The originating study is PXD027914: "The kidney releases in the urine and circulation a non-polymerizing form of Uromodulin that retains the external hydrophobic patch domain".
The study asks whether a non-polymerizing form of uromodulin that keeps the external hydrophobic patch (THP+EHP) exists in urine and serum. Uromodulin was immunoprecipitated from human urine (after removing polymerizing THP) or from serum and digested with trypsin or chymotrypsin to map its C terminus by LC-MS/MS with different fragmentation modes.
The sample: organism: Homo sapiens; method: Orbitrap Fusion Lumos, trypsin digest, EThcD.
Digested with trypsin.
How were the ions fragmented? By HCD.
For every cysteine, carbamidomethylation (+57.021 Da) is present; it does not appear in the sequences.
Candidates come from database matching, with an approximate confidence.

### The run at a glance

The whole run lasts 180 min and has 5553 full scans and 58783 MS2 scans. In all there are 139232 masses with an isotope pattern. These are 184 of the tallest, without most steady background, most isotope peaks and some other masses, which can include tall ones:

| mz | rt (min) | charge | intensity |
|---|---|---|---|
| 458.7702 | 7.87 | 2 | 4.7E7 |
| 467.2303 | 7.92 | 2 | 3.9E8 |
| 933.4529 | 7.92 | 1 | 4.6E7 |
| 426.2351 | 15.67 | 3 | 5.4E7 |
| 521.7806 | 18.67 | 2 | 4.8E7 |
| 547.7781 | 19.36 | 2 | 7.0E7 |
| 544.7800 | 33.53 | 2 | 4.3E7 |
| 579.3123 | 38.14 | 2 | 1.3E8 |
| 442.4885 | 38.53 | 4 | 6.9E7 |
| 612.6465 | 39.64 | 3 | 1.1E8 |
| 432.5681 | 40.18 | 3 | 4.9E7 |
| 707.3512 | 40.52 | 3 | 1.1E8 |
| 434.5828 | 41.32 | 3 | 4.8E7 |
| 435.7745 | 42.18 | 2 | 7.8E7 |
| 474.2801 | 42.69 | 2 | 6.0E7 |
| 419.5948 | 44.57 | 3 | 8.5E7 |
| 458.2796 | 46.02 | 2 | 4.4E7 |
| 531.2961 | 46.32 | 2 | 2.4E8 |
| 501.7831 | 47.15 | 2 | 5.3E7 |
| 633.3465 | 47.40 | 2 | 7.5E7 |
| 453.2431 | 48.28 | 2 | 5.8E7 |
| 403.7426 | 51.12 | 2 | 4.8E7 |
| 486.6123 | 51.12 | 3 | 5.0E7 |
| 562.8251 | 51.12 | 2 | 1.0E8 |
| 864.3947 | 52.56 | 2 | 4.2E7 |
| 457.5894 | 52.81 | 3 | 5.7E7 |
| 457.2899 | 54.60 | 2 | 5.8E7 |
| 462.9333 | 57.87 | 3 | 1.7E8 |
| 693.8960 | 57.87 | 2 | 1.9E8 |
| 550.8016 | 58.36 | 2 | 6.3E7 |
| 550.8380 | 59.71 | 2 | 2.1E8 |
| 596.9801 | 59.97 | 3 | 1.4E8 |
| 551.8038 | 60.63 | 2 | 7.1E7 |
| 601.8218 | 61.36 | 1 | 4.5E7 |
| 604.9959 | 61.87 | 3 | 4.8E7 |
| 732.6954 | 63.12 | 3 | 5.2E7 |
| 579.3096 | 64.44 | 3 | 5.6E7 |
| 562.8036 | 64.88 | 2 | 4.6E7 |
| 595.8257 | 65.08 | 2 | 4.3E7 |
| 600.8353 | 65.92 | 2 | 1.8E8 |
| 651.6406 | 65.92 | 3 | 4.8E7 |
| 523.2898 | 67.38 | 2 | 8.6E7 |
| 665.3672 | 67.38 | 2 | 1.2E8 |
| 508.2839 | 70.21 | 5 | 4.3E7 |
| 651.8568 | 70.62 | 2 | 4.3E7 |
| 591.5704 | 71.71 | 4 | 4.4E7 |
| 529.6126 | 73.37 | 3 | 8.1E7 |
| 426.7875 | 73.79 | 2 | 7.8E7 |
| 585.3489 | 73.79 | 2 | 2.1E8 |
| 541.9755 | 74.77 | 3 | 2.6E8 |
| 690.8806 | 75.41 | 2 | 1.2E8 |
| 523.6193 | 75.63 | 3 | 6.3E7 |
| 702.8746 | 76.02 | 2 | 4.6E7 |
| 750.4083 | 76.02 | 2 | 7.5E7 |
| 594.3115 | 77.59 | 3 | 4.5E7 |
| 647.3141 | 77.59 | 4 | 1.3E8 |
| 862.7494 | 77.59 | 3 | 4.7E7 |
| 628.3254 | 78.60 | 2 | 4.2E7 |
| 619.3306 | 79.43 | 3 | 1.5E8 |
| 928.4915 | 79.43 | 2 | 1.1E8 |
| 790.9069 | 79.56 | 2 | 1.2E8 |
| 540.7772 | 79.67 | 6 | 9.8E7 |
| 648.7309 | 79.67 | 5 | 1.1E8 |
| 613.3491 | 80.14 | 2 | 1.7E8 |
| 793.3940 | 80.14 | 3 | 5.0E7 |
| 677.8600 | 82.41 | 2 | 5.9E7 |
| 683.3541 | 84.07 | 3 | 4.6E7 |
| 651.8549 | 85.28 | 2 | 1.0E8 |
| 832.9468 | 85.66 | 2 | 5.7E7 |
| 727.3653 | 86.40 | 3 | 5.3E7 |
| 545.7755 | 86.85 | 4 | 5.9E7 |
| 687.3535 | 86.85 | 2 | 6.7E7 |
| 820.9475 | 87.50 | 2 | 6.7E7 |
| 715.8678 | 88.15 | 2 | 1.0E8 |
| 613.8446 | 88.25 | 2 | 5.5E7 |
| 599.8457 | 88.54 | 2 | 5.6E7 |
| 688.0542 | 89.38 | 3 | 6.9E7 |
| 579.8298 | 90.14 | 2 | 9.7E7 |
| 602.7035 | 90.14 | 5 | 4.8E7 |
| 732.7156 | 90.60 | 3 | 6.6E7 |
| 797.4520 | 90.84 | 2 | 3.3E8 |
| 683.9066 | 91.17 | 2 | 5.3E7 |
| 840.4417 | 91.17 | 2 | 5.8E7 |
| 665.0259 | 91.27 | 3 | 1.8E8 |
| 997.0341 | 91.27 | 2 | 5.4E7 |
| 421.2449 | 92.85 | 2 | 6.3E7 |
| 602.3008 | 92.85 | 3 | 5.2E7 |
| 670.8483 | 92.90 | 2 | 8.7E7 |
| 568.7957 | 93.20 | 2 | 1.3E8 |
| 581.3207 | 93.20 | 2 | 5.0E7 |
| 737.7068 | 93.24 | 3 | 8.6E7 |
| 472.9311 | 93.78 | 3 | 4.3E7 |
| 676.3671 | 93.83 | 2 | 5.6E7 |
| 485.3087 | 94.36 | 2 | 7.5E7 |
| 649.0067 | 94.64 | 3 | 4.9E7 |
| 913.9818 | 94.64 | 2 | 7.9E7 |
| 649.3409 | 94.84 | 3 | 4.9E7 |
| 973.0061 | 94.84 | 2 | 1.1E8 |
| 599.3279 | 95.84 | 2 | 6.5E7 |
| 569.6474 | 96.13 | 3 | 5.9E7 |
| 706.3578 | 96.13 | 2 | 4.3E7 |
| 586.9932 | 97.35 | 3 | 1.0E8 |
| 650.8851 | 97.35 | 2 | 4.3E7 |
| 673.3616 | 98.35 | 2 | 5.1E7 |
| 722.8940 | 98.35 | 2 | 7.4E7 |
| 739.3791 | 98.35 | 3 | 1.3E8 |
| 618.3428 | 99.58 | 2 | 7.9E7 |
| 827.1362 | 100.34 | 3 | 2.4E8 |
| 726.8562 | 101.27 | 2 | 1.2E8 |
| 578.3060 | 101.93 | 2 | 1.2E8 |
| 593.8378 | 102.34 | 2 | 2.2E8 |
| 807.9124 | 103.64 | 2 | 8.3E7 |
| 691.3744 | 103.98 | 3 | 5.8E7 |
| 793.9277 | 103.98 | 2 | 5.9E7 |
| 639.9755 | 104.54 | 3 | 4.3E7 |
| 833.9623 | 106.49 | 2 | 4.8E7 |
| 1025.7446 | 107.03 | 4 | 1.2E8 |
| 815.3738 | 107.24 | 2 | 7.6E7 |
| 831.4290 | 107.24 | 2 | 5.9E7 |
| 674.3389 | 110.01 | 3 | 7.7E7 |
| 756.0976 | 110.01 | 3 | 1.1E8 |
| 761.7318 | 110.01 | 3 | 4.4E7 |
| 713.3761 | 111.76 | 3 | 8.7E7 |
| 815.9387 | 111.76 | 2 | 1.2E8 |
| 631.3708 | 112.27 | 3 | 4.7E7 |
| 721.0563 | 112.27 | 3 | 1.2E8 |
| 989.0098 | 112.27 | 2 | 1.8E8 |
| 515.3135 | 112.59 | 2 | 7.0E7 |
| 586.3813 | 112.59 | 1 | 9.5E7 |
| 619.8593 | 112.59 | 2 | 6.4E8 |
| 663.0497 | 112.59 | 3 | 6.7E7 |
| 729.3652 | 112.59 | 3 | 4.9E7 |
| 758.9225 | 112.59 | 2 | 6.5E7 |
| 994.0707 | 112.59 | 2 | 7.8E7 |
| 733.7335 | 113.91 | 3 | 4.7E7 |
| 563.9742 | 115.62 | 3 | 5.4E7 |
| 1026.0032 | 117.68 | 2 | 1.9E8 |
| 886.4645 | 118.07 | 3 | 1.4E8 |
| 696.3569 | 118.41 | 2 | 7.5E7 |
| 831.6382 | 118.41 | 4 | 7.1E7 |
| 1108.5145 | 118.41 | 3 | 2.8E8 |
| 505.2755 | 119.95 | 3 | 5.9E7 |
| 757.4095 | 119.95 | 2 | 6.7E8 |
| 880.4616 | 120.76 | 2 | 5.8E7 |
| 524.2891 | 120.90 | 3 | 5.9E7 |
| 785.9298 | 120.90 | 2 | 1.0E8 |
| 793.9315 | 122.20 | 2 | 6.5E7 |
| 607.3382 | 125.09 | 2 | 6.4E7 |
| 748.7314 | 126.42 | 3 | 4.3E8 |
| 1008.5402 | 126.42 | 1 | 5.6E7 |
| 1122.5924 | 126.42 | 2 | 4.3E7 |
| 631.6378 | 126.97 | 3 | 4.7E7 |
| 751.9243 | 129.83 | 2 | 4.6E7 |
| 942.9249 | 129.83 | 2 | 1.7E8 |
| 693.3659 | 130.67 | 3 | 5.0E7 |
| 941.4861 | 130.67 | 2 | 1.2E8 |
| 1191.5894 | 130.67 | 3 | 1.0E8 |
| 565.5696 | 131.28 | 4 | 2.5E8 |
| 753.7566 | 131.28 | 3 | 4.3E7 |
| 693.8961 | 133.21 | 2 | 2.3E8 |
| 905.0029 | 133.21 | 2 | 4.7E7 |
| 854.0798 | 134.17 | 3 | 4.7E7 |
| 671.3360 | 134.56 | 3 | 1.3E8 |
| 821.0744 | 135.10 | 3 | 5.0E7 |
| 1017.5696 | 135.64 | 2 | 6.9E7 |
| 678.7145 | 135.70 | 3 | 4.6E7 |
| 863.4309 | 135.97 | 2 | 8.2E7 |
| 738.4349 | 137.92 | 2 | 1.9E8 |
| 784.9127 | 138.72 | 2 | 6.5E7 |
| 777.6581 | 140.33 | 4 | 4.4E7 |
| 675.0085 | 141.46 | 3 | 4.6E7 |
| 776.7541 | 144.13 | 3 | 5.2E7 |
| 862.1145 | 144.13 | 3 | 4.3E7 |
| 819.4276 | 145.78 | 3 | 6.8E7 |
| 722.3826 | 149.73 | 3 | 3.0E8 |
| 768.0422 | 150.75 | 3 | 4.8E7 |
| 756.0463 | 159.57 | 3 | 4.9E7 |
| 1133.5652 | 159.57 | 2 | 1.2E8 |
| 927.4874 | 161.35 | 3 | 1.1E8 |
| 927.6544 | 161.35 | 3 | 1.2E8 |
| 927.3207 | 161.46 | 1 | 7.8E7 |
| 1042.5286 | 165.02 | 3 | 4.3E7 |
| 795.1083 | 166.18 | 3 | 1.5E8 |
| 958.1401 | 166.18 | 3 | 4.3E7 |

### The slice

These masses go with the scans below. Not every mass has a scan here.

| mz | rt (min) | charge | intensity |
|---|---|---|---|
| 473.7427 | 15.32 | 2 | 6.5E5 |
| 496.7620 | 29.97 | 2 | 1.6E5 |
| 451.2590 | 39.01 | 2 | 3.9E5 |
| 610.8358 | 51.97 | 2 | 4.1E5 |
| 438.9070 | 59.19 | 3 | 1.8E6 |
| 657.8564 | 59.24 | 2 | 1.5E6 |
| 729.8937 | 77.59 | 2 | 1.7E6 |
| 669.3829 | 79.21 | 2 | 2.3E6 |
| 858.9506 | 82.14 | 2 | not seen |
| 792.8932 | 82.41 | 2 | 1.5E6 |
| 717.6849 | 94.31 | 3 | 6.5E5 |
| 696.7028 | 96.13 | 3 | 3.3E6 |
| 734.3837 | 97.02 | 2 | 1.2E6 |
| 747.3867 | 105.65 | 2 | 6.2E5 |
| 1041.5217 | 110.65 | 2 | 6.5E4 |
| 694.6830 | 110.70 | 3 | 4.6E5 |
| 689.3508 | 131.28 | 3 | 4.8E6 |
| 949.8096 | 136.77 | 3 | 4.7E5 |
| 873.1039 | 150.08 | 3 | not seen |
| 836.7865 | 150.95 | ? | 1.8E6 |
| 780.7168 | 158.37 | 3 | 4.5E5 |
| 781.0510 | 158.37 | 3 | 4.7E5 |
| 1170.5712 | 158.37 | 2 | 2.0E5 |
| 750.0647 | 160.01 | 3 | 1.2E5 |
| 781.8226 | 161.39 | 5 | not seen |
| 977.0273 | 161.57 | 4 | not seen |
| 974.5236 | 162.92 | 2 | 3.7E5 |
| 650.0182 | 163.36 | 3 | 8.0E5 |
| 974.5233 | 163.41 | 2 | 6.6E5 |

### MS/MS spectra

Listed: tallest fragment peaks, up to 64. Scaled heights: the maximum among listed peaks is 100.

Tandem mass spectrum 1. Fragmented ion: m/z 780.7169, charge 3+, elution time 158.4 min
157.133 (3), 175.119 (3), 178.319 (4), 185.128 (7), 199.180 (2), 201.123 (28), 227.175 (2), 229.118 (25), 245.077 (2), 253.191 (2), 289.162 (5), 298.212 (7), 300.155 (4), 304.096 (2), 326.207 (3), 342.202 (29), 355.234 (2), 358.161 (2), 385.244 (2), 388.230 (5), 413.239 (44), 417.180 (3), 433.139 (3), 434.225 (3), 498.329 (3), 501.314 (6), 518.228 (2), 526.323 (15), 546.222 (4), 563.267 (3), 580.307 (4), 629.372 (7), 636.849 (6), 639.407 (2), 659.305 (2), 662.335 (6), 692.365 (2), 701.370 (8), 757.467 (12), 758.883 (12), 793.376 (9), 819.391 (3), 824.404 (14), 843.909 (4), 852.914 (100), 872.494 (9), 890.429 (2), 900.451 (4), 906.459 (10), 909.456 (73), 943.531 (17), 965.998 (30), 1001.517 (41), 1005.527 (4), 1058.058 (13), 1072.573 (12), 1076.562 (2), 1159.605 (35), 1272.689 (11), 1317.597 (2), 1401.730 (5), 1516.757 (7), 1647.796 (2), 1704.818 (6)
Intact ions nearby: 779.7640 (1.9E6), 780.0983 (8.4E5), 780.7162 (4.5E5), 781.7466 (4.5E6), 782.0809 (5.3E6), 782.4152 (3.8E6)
Fragment assignments:
201.123	y2-NH3
434.225	y4
563.267	y5
662.335	y6
793.376	y7
819.391	b8
890.429	b9
906.459	y8
1005.527	y9
1076.562	y10
1317.597	b14-H2O
Peptide call: ASSLDM(ox)VVAGTSEAVLMVESEAK - high

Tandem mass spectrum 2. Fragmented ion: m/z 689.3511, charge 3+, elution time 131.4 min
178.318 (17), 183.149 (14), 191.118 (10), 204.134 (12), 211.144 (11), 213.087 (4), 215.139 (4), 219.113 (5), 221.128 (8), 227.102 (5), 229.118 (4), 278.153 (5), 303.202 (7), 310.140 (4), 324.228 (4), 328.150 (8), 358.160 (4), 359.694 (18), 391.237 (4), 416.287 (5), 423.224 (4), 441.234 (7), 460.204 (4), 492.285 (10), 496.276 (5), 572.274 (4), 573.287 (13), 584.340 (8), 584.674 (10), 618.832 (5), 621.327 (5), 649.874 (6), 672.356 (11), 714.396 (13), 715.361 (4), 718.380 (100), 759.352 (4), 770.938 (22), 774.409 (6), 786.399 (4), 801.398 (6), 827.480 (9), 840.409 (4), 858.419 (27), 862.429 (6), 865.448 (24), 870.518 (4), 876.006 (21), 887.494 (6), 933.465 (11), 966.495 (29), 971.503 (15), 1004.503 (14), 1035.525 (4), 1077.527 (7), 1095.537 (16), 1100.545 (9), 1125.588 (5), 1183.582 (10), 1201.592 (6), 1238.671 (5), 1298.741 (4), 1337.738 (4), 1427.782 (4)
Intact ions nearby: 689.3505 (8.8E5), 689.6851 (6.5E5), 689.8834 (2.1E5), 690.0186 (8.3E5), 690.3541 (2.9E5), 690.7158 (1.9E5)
Fragment assignments:
215.139	internal TL
227.102	internal PE
229.118	internal DI
278.153	y2
328.150	b3-NH3
358.160	internal EDI
359.694	y6^2
391.237	y3
441.234	internal PETL
460.204	b4
492.285	y4
572.274	internal PETLM
573.287	b5
621.327	y5
672.356	b6
718.380	y6
801.398	b7
840.409	b8-H2O
858.419	b8
865.448	y7
966.495	y8
971.503	b9
1077.527	y9-H2O
1095.537	y9
1100.545	b10
1183.582	b11-H2O
1201.592	b11
Peptide call: SKEDIVEGLETFPETLMK - very high
Probably co-isolated: AFADKLTDAAPLIEAQEADRLVLVGK [z=4] - y2 204.134, b2 219.113, y3 303.202, y4 416.287, b8 862.429, b9 933.465, b10 1004.503, y12 1298.741, y13 1427.782

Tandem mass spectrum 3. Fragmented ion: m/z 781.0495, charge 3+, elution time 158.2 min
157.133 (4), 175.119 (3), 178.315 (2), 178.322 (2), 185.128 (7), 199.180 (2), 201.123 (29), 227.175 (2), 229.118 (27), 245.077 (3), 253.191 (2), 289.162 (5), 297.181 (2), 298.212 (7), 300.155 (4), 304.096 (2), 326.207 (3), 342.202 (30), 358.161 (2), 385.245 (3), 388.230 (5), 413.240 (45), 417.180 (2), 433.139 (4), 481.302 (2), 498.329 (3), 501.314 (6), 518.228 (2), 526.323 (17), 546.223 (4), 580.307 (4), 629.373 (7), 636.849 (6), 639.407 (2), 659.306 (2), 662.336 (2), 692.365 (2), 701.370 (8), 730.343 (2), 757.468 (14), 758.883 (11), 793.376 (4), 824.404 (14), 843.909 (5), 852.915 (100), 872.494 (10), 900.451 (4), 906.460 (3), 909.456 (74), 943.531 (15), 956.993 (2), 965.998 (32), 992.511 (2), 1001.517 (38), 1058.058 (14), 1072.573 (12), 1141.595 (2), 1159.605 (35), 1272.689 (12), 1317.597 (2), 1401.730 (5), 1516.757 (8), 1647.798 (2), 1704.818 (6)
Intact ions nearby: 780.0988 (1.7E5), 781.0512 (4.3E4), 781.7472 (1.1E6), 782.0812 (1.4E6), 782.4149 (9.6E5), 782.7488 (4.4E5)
Fragment assignments:
201.123	y2-NH3
662.336	y6
793.376	y7
906.460	y8
1317.597	b14-H2O
Peptide call: ASSLDM(ox)VVAGTSEAVLMVESEAK with an M+1 precursor - low

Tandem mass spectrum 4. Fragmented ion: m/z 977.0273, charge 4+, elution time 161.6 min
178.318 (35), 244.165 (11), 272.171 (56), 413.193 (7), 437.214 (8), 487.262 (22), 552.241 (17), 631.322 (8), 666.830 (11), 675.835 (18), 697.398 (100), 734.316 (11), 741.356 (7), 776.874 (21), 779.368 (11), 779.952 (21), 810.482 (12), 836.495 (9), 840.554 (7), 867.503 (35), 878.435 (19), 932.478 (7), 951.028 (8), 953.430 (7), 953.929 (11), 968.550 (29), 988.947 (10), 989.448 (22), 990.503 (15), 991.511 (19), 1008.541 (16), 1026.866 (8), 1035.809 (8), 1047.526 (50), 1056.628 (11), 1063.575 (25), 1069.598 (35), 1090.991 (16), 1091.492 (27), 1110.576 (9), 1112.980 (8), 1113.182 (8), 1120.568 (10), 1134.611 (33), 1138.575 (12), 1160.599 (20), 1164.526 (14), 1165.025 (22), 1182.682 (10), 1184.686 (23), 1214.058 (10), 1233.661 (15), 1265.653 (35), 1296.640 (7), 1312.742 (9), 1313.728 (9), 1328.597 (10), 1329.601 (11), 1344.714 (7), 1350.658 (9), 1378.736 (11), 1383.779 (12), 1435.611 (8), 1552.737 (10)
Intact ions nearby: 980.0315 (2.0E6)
Fragment assignments:
437.214	b4
487.262	y4
552.241	b5
697.398	y6
810.482	y7
867.503	y8
968.550	y9
1069.598	y10
1160.599	b11
1182.682	y11
1313.728	y12
1344.714	b13
Peptide call: ALHDDPLLDGLLALCALHQKPASAAMLTTGLPLPSQR - high
Probably co-isolated: FM(ox)GPEGVGNDSISQIAQGASEGLLVTLPK [z=3] - y2 244.165, b7 734.316, y8 840.554, y10 1056.628, y12 1184.686, y13 1312.742, y14 1383.779, b14 1435.611

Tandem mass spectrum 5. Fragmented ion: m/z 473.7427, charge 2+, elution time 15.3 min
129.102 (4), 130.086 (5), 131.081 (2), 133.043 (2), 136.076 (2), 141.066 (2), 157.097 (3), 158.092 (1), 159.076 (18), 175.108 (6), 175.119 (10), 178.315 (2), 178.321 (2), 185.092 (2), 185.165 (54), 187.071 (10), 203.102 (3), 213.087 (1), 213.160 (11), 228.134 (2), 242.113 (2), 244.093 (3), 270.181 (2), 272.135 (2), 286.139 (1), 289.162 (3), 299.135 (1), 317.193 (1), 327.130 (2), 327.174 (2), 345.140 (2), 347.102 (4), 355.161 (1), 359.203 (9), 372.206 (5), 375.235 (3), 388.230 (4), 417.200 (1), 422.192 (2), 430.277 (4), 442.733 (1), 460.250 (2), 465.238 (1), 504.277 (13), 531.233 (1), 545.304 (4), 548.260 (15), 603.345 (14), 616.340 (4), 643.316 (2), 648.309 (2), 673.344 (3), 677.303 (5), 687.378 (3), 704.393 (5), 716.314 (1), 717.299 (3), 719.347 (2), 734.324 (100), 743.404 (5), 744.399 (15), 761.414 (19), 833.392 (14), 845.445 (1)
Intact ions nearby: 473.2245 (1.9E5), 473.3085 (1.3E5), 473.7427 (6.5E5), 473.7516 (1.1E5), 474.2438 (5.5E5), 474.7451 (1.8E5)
Fragment assignments:
129.102	internal VG-CO
133.043	immonium C(cam)
157.097	internal VG
158.092	y1-NH3
159.076	internal GE-CO
175.119	y1
185.165	a2
187.071	internal GE
213.160	b2
270.181	b3
272.135	y2-NH3
286.139	internal VGE
289.162	y2
347.102	internal GEC
388.230	y3
417.200	y7^2
531.233	y4-NH3
548.260	y4
677.303	y5
716.314	y6-H2O
717.299	y6-NH3
734.324	y6
833.392	y7
Peptide call: LVGECVNR - very high

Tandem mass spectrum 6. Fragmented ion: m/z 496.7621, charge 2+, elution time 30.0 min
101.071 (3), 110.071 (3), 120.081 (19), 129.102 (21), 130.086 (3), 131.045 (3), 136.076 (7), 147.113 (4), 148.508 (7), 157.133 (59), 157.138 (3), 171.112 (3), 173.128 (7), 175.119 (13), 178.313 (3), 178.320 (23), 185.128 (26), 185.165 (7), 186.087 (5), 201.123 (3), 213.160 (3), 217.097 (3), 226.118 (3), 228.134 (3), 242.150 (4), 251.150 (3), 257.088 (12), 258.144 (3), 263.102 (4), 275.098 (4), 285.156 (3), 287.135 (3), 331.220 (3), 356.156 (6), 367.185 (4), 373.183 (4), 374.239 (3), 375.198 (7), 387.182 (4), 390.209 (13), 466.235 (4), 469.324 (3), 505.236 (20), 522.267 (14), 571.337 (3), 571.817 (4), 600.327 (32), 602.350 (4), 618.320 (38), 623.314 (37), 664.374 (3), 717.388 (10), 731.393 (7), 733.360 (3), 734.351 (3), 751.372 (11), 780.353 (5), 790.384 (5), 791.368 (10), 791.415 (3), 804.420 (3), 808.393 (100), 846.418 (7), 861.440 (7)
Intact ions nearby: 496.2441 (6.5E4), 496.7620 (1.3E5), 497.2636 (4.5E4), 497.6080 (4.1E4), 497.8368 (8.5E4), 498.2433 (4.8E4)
Fragment assignments:
101.071	immonium Q
120.081	immonium F
157.133	a2
171.112	internal LG
175.119	y1
185.128	b2
186.087	internal GQ
242.150	b3
287.135	y2-NH3
367.185	y6-H2O^2
375.198	y3
505.236	y4-NH3
522.267	y4
618.320	b6
623.314	y5
733.360	y6-H2O
734.351	y6-NH3
751.372	y6
790.384	y7-H2O
791.368	y7-NH3
808.393	y7
Peptide call: ALGQTFAER - very high

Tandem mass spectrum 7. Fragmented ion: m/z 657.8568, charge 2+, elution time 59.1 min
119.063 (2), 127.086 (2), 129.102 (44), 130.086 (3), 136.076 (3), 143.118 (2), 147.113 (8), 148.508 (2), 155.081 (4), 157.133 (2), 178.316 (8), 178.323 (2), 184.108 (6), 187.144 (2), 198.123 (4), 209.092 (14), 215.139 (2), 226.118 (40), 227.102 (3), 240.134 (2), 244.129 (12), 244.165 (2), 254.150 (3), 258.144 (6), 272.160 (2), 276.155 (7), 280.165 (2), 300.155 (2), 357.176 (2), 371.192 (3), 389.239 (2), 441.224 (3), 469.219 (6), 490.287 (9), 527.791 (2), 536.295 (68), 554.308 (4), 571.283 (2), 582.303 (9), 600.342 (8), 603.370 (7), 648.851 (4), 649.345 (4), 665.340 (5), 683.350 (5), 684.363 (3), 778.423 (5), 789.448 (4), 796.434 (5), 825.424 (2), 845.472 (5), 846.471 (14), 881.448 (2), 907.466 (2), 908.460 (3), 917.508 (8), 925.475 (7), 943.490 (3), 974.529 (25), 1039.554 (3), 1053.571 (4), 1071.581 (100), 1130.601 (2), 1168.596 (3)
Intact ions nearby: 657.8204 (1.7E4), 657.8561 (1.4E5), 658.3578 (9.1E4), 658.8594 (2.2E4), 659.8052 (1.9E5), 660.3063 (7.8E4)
Fragment assignments:
127.086	internal PG-CO
129.102	y1-H2O
130.086	y1-NH3
147.113	y1
155.081	internal PG
187.144	internal IT-CO
215.139	internal IT
226.118	b2-H2O
227.102	b2-NH3
244.129	b2
258.144	y2-H2O
276.155	y2
389.239	y3
469.219	internal PGAGW
490.287	y4
536.295	y10^2
582.303	internal PGAGWI
600.342	y11^2
603.370	y5
648.851	parent-H2O^2
649.345	parent-NH3^2
789.448	y6
825.424	b8
846.471	y7
908.460	b9-H2O
917.508	y8
974.529	y9
1039.554	b10
1053.571	y10-H2O
1071.581	y10
1168.596	b11
Peptide call: DKPGAGWITIEK - very high

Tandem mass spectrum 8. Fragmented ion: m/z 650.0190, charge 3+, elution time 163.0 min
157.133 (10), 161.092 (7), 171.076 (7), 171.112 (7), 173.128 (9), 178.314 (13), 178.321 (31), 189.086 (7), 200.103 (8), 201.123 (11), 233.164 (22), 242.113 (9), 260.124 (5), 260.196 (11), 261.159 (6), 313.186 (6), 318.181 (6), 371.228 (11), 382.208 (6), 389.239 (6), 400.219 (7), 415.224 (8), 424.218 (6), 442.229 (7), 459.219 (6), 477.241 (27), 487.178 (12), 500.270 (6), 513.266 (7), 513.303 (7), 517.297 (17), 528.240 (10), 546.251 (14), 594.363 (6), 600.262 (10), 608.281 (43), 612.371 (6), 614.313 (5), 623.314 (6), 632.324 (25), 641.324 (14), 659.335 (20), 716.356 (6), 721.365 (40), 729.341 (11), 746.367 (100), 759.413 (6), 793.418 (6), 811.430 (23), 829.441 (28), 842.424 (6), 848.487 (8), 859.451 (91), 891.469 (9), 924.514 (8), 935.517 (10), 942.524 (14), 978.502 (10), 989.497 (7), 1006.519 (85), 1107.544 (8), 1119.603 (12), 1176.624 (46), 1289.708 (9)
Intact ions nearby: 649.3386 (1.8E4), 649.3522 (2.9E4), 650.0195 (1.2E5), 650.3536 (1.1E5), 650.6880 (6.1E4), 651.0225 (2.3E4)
Fragment assignments:
161.092	a2
171.076	b2-H2O
171.112	internal IG
173.128	internal SL-CO
189.086	b2
200.103	internal AQ
201.123	internal SL
233.164	internal LF-CO
242.113	b3-H2O
260.124	b3
260.196	y2
261.159	internal LF
318.181	internal GLF
371.228	y3-H2O
389.239	y3
400.219	internal AQSL
459.219	b5
487.178	internal NDQE
500.270	y4-NH3
517.297	y4
528.240	b6-H2O
546.251	b6
614.313	y5-H2O
632.324	y5
641.324	b7-H2O
659.335	b7
729.341	y6-NH3
746.367	y6
811.430	b9-H2O
829.441	b9
842.424	y7-NH3
859.451	y7
924.514	b10-H2O
942.524	b10
989.497	y8-NH3
1006.519	y8
1119.603	y9
1176.624	y10
1289.708	y11
Peptide call: TSAAQSLIGLFLNDQELK - very high

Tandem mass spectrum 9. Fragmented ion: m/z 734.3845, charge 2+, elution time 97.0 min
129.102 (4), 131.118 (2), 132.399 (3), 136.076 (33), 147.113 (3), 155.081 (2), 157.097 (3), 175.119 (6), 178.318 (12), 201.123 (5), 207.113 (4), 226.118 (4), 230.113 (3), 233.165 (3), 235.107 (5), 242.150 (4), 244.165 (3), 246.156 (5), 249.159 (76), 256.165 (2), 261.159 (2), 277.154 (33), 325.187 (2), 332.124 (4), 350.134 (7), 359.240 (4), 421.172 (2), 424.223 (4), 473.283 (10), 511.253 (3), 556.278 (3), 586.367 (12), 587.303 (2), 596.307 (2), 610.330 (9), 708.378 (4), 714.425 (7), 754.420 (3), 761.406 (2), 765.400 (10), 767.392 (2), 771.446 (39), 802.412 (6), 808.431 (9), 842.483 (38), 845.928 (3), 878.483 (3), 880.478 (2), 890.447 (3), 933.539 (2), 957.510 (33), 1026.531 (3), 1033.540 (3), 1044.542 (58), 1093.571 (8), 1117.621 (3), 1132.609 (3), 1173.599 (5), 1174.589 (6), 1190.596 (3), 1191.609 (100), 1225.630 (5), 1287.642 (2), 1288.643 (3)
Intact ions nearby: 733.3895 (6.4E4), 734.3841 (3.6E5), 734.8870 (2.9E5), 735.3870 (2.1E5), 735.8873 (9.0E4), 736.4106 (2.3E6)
Fragment assignments:
136.076	immonium Y
175.119	y1
207.113	internal FS-CO
233.165	internal IF-CO
235.107	internal FS
242.150	internal QL
246.156	y2
249.159	a2
261.159	internal IF
277.154	b2
332.124	internal FSD-H2O
350.134	internal FSD
359.240	y3
421.172	internal FSDA
424.223	b3
473.283	y4
511.253	b4
586.367	y5
587.303	y11-H2O^2
596.307	y11^2
714.425	y6
754.420	y7-NH3
771.446	y7
842.483	y8
957.510	y9
1026.531	y10-H2O
1044.542	y10
1173.599	y11-H2O
1174.589	y11-NH3
1191.609	y11
Peptide call: YIFSDAGQLNLAR - moderate / YIFSDAGQINLAR - very low
I/L variants: identical fragment masses.

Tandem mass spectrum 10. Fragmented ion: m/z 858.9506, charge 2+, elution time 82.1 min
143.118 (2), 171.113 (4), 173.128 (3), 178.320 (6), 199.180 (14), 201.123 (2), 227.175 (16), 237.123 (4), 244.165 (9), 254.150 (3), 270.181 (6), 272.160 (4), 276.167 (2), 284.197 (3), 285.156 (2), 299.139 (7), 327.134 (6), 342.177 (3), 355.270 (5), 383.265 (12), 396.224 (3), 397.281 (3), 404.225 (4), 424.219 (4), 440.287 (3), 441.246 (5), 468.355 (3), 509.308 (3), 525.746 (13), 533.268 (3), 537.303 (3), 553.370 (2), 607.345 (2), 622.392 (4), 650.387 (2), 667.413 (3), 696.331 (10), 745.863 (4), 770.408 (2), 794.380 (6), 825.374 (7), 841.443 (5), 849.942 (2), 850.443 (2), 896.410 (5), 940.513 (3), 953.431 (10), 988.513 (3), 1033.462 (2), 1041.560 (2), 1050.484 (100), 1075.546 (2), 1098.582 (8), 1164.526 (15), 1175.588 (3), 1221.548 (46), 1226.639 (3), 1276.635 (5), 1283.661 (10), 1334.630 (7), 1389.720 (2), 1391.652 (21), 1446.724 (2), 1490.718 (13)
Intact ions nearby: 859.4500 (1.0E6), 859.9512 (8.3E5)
Fragment assignments:
199.180	a2
227.175	b2
270.181	internal IVG
276.167	y2
285.156	internal LGN
342.177	internal GLGN
355.270	a4
383.265	b4
404.225	y3
525.746	y9^2
533.268	y4
553.370	b6
650.387	b7-NH3
667.413	b7
696.331	y5
745.863	y14^2
825.374	y6
849.942	parent-H2O^2
850.443	parent-NH3^2
896.410	y7
953.431	y8
1033.462	y9-NH3
1050.484	y9
1164.526	y10
1221.548	y11
1334.630	y12
1391.652	y13
1490.718	y14
Peptide call: LIVGLGNPGAEYEQTR - very high
Probably co-isolated: AVTYGQGTVAYSYIPK [z=2] - b2 171.113, y2 244.165, b3 272.160, y5 607.345, y6 770.408, y7 841.443, y8 940.513, y9 1041.560, y10 1098.582, y11 1226.639, y12 1283.661, y13 1446.724

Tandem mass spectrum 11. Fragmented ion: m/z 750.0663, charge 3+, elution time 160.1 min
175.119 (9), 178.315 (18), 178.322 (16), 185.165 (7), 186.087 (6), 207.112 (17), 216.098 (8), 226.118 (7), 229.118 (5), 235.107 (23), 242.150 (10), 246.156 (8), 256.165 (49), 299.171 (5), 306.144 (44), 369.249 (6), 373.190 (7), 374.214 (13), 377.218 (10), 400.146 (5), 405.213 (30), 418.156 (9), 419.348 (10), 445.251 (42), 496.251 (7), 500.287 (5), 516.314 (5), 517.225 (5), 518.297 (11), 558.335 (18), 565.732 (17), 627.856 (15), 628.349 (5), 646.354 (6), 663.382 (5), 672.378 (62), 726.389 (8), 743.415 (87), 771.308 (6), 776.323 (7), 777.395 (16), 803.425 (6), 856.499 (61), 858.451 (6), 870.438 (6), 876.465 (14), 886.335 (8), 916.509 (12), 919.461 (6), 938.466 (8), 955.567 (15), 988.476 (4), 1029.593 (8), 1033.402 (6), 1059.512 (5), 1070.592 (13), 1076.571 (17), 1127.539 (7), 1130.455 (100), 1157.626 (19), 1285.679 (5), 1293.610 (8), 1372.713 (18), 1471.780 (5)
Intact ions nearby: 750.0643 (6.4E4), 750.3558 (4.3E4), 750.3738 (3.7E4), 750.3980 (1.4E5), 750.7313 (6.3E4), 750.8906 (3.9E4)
Fragment assignments:
175.119	y1
186.087	internal AN
207.112	a2
216.098	internal SQ
235.107	b2
242.150	internal IQ
246.156	y2
299.171	internal LAN
306.144	b3
373.190	internal IQM
374.214	y3
377.218	a4
405.213	b4
418.156	internal SQSD
445.251	y4
500.287	b5-H2O
518.297	b5
558.335	y5
628.349	b6-H2O
646.354	b6
672.378	y6
726.389	y7-NH3
743.415	y7
777.395	b7
856.499	y8
858.451	b8-H2O
876.465	b8
955.567	y9
1070.592	y10
1157.626	y11
1285.679	y12
1293.610	b12
1372.713	y13
1471.780	y14
Peptide call: SFAVIQMVSQSDVLANLAQAR - very high

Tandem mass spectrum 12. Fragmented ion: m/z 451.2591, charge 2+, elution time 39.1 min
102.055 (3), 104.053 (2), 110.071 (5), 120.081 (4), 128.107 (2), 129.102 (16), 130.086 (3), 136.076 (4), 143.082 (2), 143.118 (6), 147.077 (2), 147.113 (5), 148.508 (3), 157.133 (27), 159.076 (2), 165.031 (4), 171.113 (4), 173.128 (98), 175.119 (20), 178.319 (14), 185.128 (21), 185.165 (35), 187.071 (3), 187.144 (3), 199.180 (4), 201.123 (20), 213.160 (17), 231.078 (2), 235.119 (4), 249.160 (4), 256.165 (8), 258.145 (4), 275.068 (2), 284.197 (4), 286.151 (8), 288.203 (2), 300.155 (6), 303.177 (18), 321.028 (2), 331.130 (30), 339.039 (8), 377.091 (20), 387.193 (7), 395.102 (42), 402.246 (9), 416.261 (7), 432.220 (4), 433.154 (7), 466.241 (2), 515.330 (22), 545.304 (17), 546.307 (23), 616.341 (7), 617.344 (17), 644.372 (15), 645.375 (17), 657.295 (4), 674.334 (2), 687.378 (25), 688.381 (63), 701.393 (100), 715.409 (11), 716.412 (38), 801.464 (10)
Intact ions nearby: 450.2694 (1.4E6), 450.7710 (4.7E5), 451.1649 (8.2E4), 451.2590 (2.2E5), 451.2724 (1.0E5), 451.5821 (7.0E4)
Fragment assignments:
102.055	immonium E
173.128	a2
175.119	y1
201.123	b2
258.145	b3
286.151	y2-NH3
300.155	internal LGE
303.177	y2
402.246	y3
515.330	y4
644.372	y5
701.393	y6
Peptide call: SLGELVQR - moderate / SIGEVLAGR - very low
Another sequence also explains some of the peaks.

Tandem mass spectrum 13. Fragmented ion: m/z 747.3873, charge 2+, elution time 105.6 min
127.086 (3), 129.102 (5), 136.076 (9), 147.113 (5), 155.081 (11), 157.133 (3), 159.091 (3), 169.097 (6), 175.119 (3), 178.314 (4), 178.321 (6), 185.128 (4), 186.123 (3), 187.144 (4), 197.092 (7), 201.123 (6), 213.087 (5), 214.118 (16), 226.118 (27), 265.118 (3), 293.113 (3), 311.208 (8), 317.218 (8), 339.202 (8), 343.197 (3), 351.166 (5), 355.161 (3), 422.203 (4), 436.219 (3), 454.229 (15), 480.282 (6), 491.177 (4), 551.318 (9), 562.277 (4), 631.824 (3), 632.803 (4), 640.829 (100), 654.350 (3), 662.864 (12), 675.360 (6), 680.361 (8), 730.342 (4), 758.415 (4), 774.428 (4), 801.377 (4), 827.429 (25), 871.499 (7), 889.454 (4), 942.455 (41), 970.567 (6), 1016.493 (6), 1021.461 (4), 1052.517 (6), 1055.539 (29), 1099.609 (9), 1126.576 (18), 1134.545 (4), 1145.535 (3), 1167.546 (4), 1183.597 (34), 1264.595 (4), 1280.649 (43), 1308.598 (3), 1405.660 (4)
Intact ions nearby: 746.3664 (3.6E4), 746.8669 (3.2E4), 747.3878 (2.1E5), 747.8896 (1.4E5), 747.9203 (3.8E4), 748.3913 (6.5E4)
Fragment assignments:
127.086	internal PG-CO
129.102	y1-H2O
136.076	immonium Y
147.113	y1
155.081	internal PG
157.133	internal AL-CO
185.128	internal AL
186.123	a2
197.092	b2-NH3
214.118	b2
226.118	internal PGA
317.218	y3
339.202	internal PGAL
351.166	b4-NH3
422.203	b5-NH3
454.229	internal PGALD
480.282	y4
551.318	y5
631.824	y12-H2O^2
640.829	y12^2
680.361	y6
827.429	y7
942.455	y8
1055.539	y9
1126.576	y10
1183.597	y11
1280.649	y12
Peptide call: VNPGALDFEAYGLK - low / VNPGALDFEAYGIK - low
I/L variants: identical fragment masses.

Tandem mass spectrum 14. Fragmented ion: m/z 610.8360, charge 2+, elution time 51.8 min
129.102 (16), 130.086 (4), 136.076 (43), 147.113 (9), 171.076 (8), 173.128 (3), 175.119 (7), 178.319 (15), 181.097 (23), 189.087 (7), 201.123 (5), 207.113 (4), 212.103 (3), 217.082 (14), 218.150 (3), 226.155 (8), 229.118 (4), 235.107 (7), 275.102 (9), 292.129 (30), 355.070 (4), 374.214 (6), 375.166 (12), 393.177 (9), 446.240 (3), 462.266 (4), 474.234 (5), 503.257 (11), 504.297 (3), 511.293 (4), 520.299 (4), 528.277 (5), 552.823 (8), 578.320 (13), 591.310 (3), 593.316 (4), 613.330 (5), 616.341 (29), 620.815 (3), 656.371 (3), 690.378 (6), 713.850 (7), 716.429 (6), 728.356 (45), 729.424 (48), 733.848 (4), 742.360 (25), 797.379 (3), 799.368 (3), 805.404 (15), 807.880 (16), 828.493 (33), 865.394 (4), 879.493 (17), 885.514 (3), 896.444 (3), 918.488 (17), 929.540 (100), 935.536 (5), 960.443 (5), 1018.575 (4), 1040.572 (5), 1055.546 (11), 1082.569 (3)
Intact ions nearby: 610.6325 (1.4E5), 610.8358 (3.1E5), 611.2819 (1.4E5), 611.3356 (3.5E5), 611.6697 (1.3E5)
Fragment assignments:
136.076	immonium Y
173.128	internal TV-CO
175.119	y1
201.123	internal TV
275.102	b2-NH3
292.129	b2
374.214	y3
375.166	b3-H2O
393.177	b3
474.234	b4-H2O
503.257	y4
520.299	y9-H2O^2
616.341	y5
729.424	y6
828.493	y7
929.540	y8
1040.572	y9-NH3
Peptide call: YQTVILEQAR - very high
Probably co-isolated: REVLDDPKYGSQILAK [z=3] - y1 147.113, y2 218.150, b5 613.330, y7 716.429, b6 728.356, y8 879.493

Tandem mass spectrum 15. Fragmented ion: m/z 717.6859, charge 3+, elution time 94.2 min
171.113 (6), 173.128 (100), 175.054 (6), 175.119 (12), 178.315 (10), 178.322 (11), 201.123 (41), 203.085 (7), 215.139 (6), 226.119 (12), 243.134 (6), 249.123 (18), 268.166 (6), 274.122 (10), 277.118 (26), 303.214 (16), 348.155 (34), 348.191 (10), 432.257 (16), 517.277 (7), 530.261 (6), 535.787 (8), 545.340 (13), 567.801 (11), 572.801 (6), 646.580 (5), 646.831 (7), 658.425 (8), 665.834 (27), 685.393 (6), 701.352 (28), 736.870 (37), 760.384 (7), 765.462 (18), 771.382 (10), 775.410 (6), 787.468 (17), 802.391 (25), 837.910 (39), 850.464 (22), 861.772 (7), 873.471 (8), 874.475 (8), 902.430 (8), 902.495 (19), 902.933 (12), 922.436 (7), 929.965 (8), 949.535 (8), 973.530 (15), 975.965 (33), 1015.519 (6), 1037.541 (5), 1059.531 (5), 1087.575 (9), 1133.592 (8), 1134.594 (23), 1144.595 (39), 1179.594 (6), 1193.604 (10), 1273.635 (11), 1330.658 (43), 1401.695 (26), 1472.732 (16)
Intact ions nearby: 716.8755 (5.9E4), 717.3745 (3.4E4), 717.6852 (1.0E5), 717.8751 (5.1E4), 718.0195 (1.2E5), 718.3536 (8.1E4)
Fragment assignments:
173.128	a2
175.119	y1
201.123	b2
203.085	internal AM
215.139	internal EI-CO
243.134	internal EI
249.123	internal FE-CO
274.122	internal AMA
277.118	internal FE
303.214	y2
348.155	internal FEA
348.191	b3
432.257	y3
530.261	b5-H2O
545.340	y4
572.801	y10^2
658.425	y5
665.834	y12^2
701.352	y13^2
736.870	y14^2
787.468	y6
802.391	y15^2
837.910	y16^2
902.430	y17^2
902.495	y7
902.933	y17^2 M+1
973.530	y8
975.965	y18^2
1087.575	y9
1144.595	y10
1273.635	y11
1330.658	y12
1401.695	y13
1472.732	y14
Peptide call: TVFEAMAAGEGNADEIIEKR - very high

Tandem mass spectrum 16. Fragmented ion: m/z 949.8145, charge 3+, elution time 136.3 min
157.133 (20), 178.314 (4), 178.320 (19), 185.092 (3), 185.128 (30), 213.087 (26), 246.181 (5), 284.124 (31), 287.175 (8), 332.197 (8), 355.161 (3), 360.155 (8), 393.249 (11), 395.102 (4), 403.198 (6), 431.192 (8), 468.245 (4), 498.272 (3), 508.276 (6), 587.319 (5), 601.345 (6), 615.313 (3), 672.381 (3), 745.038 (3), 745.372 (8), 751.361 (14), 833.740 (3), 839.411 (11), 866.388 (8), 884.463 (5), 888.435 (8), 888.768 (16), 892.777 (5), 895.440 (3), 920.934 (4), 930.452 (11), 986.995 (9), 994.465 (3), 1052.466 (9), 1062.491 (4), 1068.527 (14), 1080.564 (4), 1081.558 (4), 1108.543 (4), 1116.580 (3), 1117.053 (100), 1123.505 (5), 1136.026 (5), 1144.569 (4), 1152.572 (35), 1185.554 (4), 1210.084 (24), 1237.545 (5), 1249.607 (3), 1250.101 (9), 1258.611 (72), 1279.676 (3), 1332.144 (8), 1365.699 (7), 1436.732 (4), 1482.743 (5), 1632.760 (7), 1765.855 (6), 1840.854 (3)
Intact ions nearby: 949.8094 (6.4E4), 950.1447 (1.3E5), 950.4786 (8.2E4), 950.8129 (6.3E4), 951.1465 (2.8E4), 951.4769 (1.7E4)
Fragment assignments:
157.133	a2
185.092	internal PD-CO
185.128	b2
213.087	internal PD
246.181	y2
284.124	internal PDA
332.197	b3
360.155	internal FPD
393.249	y3
431.192	internal FPDA
508.276	y4
587.319	a6
601.345	internal PYIAR
615.313	b6
751.361	y6
839.411	y22^3
866.388	y7
888.435	y23^3
888.768	y23^3 M+1
930.452	y16^2
986.995	y17^2
1052.466	y8
1068.527	y18^2
1108.543	y19-NH3^2
1117.053	y19^2
1123.505	y9
1152.572	y20^2
1210.084	y21^2
1237.545	y10
1249.607	y22-H2O^2
1250.101	y22-NH3^2
1258.611	y22^2
1332.144	y23^2
1632.760	y14
Peptide call: ALFPDAPYIARPGQINAWDNEDFVK - high

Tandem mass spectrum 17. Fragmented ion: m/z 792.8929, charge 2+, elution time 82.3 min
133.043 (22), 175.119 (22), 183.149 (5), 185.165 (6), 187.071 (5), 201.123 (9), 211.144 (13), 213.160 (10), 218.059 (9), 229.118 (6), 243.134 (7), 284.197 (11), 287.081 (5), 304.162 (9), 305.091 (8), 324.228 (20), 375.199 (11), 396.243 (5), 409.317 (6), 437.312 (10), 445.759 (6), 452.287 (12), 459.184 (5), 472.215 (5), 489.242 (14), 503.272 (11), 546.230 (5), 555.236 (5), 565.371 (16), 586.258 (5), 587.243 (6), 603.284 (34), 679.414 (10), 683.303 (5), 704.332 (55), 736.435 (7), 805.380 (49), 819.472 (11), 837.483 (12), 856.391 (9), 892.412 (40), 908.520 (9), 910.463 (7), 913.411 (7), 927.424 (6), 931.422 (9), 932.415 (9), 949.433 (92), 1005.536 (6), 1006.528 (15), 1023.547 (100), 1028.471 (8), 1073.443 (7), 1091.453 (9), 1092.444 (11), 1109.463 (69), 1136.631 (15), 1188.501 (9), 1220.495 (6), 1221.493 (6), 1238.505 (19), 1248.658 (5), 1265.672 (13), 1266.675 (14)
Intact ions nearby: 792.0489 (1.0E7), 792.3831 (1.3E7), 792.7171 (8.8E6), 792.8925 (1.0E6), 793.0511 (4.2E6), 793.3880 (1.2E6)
Fragment assignments:
133.043	immonium C(cam)
185.165	a2
213.160	b2
284.197	b3
927.424	y9
1028.471	y10
1188.501	y11
Peptide call: VLALCTGDM(ox)GFSAVK - high

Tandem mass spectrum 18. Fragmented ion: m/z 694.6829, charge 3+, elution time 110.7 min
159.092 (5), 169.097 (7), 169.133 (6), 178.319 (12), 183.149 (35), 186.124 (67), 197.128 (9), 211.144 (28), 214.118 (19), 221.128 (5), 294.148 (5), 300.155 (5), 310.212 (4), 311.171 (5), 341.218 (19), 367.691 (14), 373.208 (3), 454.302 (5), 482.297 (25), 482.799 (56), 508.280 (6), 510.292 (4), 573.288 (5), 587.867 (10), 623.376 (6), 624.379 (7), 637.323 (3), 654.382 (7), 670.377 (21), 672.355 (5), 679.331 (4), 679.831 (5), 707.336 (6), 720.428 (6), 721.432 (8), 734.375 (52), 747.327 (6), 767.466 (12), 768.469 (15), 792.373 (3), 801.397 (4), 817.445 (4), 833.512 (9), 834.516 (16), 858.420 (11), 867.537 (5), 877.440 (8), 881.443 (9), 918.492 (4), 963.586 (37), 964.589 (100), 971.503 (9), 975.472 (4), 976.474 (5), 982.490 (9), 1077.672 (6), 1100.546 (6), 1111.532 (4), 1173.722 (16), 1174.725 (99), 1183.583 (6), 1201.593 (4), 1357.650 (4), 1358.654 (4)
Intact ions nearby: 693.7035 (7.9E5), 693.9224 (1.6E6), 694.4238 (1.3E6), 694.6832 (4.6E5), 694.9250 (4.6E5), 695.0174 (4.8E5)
Relative to scan 2, this peptide measures about 16.00 Da heavier. Shared peaks include scan 2's b5, b6, b7, b8, b9, b10 and b11. Shifted by that mass, divided by the ion's charge: that scan's y2 to 294.148, y4 to 508.280, y5 to 637.323, y6 to 734.375, y6^2 to 367.691.
Fragment assignments:
294.148	y2
367.691	y6^2
508.280	y4
573.288	b5
637.323	y5
670.377	y6-CH4SO
672.355	b6
734.375	y6
801.397	b7
817.445	y7-CH4SO
858.420	b8
881.443	y7
918.492	y8-CH4SO
971.503	b9
982.490	y8
1100.546	b10
1111.532	y9
1183.583	b11-H2O
1201.593	b11
Peptide call: SKEDIVEGLETFPETLM(ox)K - very high

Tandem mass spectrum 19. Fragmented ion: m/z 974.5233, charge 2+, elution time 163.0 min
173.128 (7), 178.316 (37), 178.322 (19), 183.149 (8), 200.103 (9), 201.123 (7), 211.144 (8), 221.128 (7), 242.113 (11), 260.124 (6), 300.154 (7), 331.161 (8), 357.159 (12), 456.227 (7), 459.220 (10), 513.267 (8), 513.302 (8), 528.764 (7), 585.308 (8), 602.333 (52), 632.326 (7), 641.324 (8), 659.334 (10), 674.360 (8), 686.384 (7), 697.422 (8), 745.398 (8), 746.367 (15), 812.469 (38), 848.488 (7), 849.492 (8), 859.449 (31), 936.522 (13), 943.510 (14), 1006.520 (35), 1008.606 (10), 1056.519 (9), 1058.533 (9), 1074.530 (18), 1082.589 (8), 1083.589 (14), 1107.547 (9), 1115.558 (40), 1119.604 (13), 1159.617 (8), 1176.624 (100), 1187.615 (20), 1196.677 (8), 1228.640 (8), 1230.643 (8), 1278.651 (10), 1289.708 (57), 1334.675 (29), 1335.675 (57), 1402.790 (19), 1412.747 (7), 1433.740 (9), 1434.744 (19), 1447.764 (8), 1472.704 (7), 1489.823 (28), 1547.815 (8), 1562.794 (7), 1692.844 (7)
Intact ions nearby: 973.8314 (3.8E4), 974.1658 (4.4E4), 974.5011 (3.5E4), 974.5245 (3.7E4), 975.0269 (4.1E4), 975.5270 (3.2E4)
The same neutral mass as scan 8, in a different charge state and at about the same time. The peaks in common include scan 8's b7, y5, y6, y7, y8, y9, y10 and y11.
Fragment assignments:
242.113	b3-H2O
260.124	b3
331.161	b4
459.220	b5
632.326	y5
641.324	b7-H2O
659.334	b7
746.367	y6
859.449	y7
1006.520	y8
1119.604	y9
1176.624	y10
1289.708	y11
1402.790	y12
1489.823	y13
Peptide call: TSAAQSLIGLFLNDQELK - very high
Probably co-isolated: SLAQLVGGIESGILMSTNR [z=2] - b2 201.123, b5 513.302, y10 1107.547, y13 1334.675, y14 1433.740

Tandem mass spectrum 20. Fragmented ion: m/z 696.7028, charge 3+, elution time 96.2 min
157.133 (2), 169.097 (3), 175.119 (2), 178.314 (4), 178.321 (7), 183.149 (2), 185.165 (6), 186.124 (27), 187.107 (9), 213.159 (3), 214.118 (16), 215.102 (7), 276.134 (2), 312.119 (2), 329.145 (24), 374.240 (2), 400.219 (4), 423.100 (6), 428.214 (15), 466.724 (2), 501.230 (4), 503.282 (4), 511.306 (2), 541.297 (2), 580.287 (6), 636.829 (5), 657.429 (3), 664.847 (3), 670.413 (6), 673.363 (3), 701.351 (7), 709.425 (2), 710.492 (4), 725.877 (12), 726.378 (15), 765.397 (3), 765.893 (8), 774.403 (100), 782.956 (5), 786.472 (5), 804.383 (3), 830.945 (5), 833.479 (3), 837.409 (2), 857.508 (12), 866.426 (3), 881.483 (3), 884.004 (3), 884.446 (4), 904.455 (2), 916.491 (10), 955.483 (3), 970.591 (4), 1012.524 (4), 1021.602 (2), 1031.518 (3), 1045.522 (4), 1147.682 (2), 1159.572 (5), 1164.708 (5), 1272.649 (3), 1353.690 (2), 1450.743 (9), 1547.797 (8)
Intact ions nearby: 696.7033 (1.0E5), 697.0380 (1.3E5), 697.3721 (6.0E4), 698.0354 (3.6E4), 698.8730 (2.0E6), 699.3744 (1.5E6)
Fragment assignments:
185.165	internal VI-CO
186.124	a2
187.107	internal VD-CO
213.159	internal VI
214.118	b2
215.102	internal VD
312.119	b3-NH3
329.145	b3
400.219	a4
428.214	b4
503.282	y4
541.297	b5
725.877	y13^2
726.378	y13^2 M+1
765.397	y14-H2O^2
765.893	y14-NH3^2
774.403	y14^2
830.945	y15^2
881.483	y7
1012.524	y8
1353.690	y12
1450.743	y13
1547.797	y14
Peptide call: NVDVIPPGNGIMHQINLEK - very high

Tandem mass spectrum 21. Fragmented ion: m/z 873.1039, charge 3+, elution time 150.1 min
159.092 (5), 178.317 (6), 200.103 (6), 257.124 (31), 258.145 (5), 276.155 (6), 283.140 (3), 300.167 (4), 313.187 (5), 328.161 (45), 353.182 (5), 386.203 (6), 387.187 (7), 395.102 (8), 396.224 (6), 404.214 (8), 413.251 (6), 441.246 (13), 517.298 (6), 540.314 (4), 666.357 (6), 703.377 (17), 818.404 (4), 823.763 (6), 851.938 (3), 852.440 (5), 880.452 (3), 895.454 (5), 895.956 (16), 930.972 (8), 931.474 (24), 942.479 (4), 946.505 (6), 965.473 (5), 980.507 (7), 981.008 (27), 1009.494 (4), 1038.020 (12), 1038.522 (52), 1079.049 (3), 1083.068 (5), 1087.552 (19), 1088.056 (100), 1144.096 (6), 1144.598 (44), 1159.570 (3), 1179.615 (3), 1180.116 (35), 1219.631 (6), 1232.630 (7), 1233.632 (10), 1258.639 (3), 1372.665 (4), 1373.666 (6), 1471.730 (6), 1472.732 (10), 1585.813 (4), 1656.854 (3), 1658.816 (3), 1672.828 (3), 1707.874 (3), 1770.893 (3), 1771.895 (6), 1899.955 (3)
Fragment assignments: none
Peptide call: none found

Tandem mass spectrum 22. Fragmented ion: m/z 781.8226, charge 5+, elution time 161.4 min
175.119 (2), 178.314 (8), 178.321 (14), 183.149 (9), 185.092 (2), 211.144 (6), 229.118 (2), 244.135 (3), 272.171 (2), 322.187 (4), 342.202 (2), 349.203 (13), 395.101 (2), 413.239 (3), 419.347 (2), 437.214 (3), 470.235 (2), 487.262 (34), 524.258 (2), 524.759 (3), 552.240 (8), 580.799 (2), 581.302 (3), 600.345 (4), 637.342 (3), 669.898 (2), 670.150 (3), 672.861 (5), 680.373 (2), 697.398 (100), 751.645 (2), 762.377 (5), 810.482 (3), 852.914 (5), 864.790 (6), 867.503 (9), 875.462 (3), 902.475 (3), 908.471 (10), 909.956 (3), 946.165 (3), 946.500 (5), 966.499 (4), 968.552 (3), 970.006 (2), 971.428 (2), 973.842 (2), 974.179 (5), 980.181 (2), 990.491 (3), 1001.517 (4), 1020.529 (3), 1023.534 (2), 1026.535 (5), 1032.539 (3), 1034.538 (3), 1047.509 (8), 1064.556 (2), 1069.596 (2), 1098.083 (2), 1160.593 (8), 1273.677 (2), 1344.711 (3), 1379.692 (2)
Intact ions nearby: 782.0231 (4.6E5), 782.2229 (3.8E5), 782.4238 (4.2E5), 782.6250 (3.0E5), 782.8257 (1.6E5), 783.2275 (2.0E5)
The same neutral mass as scan 4, in a different charge state and at about the same time. Shared peaks include scan 4's b11, b13, y4, y6, y7, y8, y9 and y10.
Fragment assignments:
175.119	y1
183.149	internal PL-CO
185.092	internal PS
211.144	internal PL
229.118	internal LD
244.135	y4^2
322.187	b3
342.202	internal LLD
349.203	y6^2
437.214	b4
470.235	y4-NH3
487.262	y4
524.258	b10^2
524.759	b10^2 M+1
552.240	b5
580.799	b11^2
581.302	b11^2 M+1
600.345	y5
637.342	b12^2
672.861	b13^2
680.373	y6-NH3
697.398	y6
762.377	b7
810.482	y7
864.790	b25^3
867.503	y8
875.462	b8
908.471	b26^3
946.165	b27^3
946.500	b27^3 M+1
968.552	y9
970.006	b18^2
990.491	b9
1032.539	b30^3
1047.509	b10
1069.596	y10
1098.083	b20^2
1160.593	b11
1273.677	b12
1344.711	b13
Peptide call: ALHDDPLLDGLLALCALHQKPASAAMLTTGLPLPSQR - very high

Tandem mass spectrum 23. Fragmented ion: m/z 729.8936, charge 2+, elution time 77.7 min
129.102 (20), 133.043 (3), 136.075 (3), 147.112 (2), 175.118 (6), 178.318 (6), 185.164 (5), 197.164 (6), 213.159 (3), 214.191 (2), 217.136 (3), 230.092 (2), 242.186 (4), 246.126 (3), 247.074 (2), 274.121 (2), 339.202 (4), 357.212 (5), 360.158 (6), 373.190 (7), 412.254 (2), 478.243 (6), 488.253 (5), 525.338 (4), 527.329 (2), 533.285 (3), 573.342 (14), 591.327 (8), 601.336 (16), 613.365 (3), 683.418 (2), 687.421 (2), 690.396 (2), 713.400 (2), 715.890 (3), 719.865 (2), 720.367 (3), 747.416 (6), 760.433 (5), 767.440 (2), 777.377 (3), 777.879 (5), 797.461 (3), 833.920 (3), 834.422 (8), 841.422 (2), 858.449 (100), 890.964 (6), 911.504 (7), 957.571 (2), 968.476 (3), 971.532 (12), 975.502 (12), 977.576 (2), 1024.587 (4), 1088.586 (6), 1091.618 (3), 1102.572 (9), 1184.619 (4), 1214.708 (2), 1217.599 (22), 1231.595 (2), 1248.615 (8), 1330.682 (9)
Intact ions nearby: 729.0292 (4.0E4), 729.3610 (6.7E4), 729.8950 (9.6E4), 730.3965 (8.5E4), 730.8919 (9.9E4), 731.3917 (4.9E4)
Fragment assignments:
133.043	immonium C(cam)
175.118	y1
214.191	a2
242.186	b2
247.074	internal DM
339.202	b3-H2O
357.212	b3
360.158	internal LDM
488.253	b4
533.285	y4
573.342	a5
601.336	b5
797.461	b7
841.422	y7-NH3
858.449	y7
971.532	y8
1102.572	y9
1217.599	y10
1330.682	y11
Peptide call: KLDMIPVECVVR - very high
Probably co-isolated: IVCLNNGVLGM(ox)VR [z=2] - b2 213.159, b3 373.190, y4 478.243, y5 591.327, y6 690.396, y7 747.416, y9 975.502, y10 1088.586, y11 1248.615

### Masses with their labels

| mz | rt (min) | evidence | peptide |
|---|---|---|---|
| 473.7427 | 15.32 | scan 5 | LVGECVNR |
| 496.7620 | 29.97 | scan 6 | ALGQTFAER |
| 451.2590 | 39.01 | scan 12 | SLGELVQR (uncertain) |
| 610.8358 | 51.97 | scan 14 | YQTVILEQAR |
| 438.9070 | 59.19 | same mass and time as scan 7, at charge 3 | DKPGAGWITIEK |
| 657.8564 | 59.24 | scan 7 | DKPGAGWITIEK |
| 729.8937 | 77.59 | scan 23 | KLDMIPVECVVR |
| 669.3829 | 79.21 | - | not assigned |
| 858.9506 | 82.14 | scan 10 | LIVGLGNPGAEYEQTR |
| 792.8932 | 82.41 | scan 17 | VLALCTGDM(ox)GFSAVK |
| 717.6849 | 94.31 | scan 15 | TVFEAMAAGEGNADEIIEKR |
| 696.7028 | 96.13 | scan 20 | NVDVIPPGNGIMHQINLEK |
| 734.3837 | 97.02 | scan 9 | YIFSDAGQLNLAR (I or L uncertain) |
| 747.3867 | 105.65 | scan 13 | VNPGALDFEAYGLK (I or L uncertain) |
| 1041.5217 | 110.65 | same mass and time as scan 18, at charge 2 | SKEDIVEGLETFPETLM(ox)K |
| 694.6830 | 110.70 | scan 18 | SKEDIVEGLETFPETLM(ox)K |
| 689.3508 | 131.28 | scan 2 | SKEDIVEGLETFPETLMK |
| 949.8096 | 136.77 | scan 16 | ALFPDAPYIARPGQINAWDNEDFVK |
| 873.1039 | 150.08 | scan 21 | not assigned |
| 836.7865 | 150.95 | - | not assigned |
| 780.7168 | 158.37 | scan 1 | ASSLDM(ox)VVAGTSEAVLMVESEAK |
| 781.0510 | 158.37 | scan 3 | ASSLDM(ox)VVAGTSEAVLMVESEAK with an M+1 precursor (uncertain) |
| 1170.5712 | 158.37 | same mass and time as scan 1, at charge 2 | ASSLDM(ox)VVAGTSEAVLMVESEAK |
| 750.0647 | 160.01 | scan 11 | SFAVIQMVSQSDVLANLAQAR |
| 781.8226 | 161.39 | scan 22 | ALHDDPLLDGLLALCALHQKPASAAMLTTGLPLPSQR |
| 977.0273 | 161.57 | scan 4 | ALHDDPLLDGLLALCALHQKPASAAMLTTGLPLPSQR |
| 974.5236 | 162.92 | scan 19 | TSAAQSLIGLFLNDQELK |
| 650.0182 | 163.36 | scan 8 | TSAAQSLIGLFLNDQELK |
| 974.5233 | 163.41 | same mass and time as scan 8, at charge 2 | TSAAQSLIGLFLNDQELK |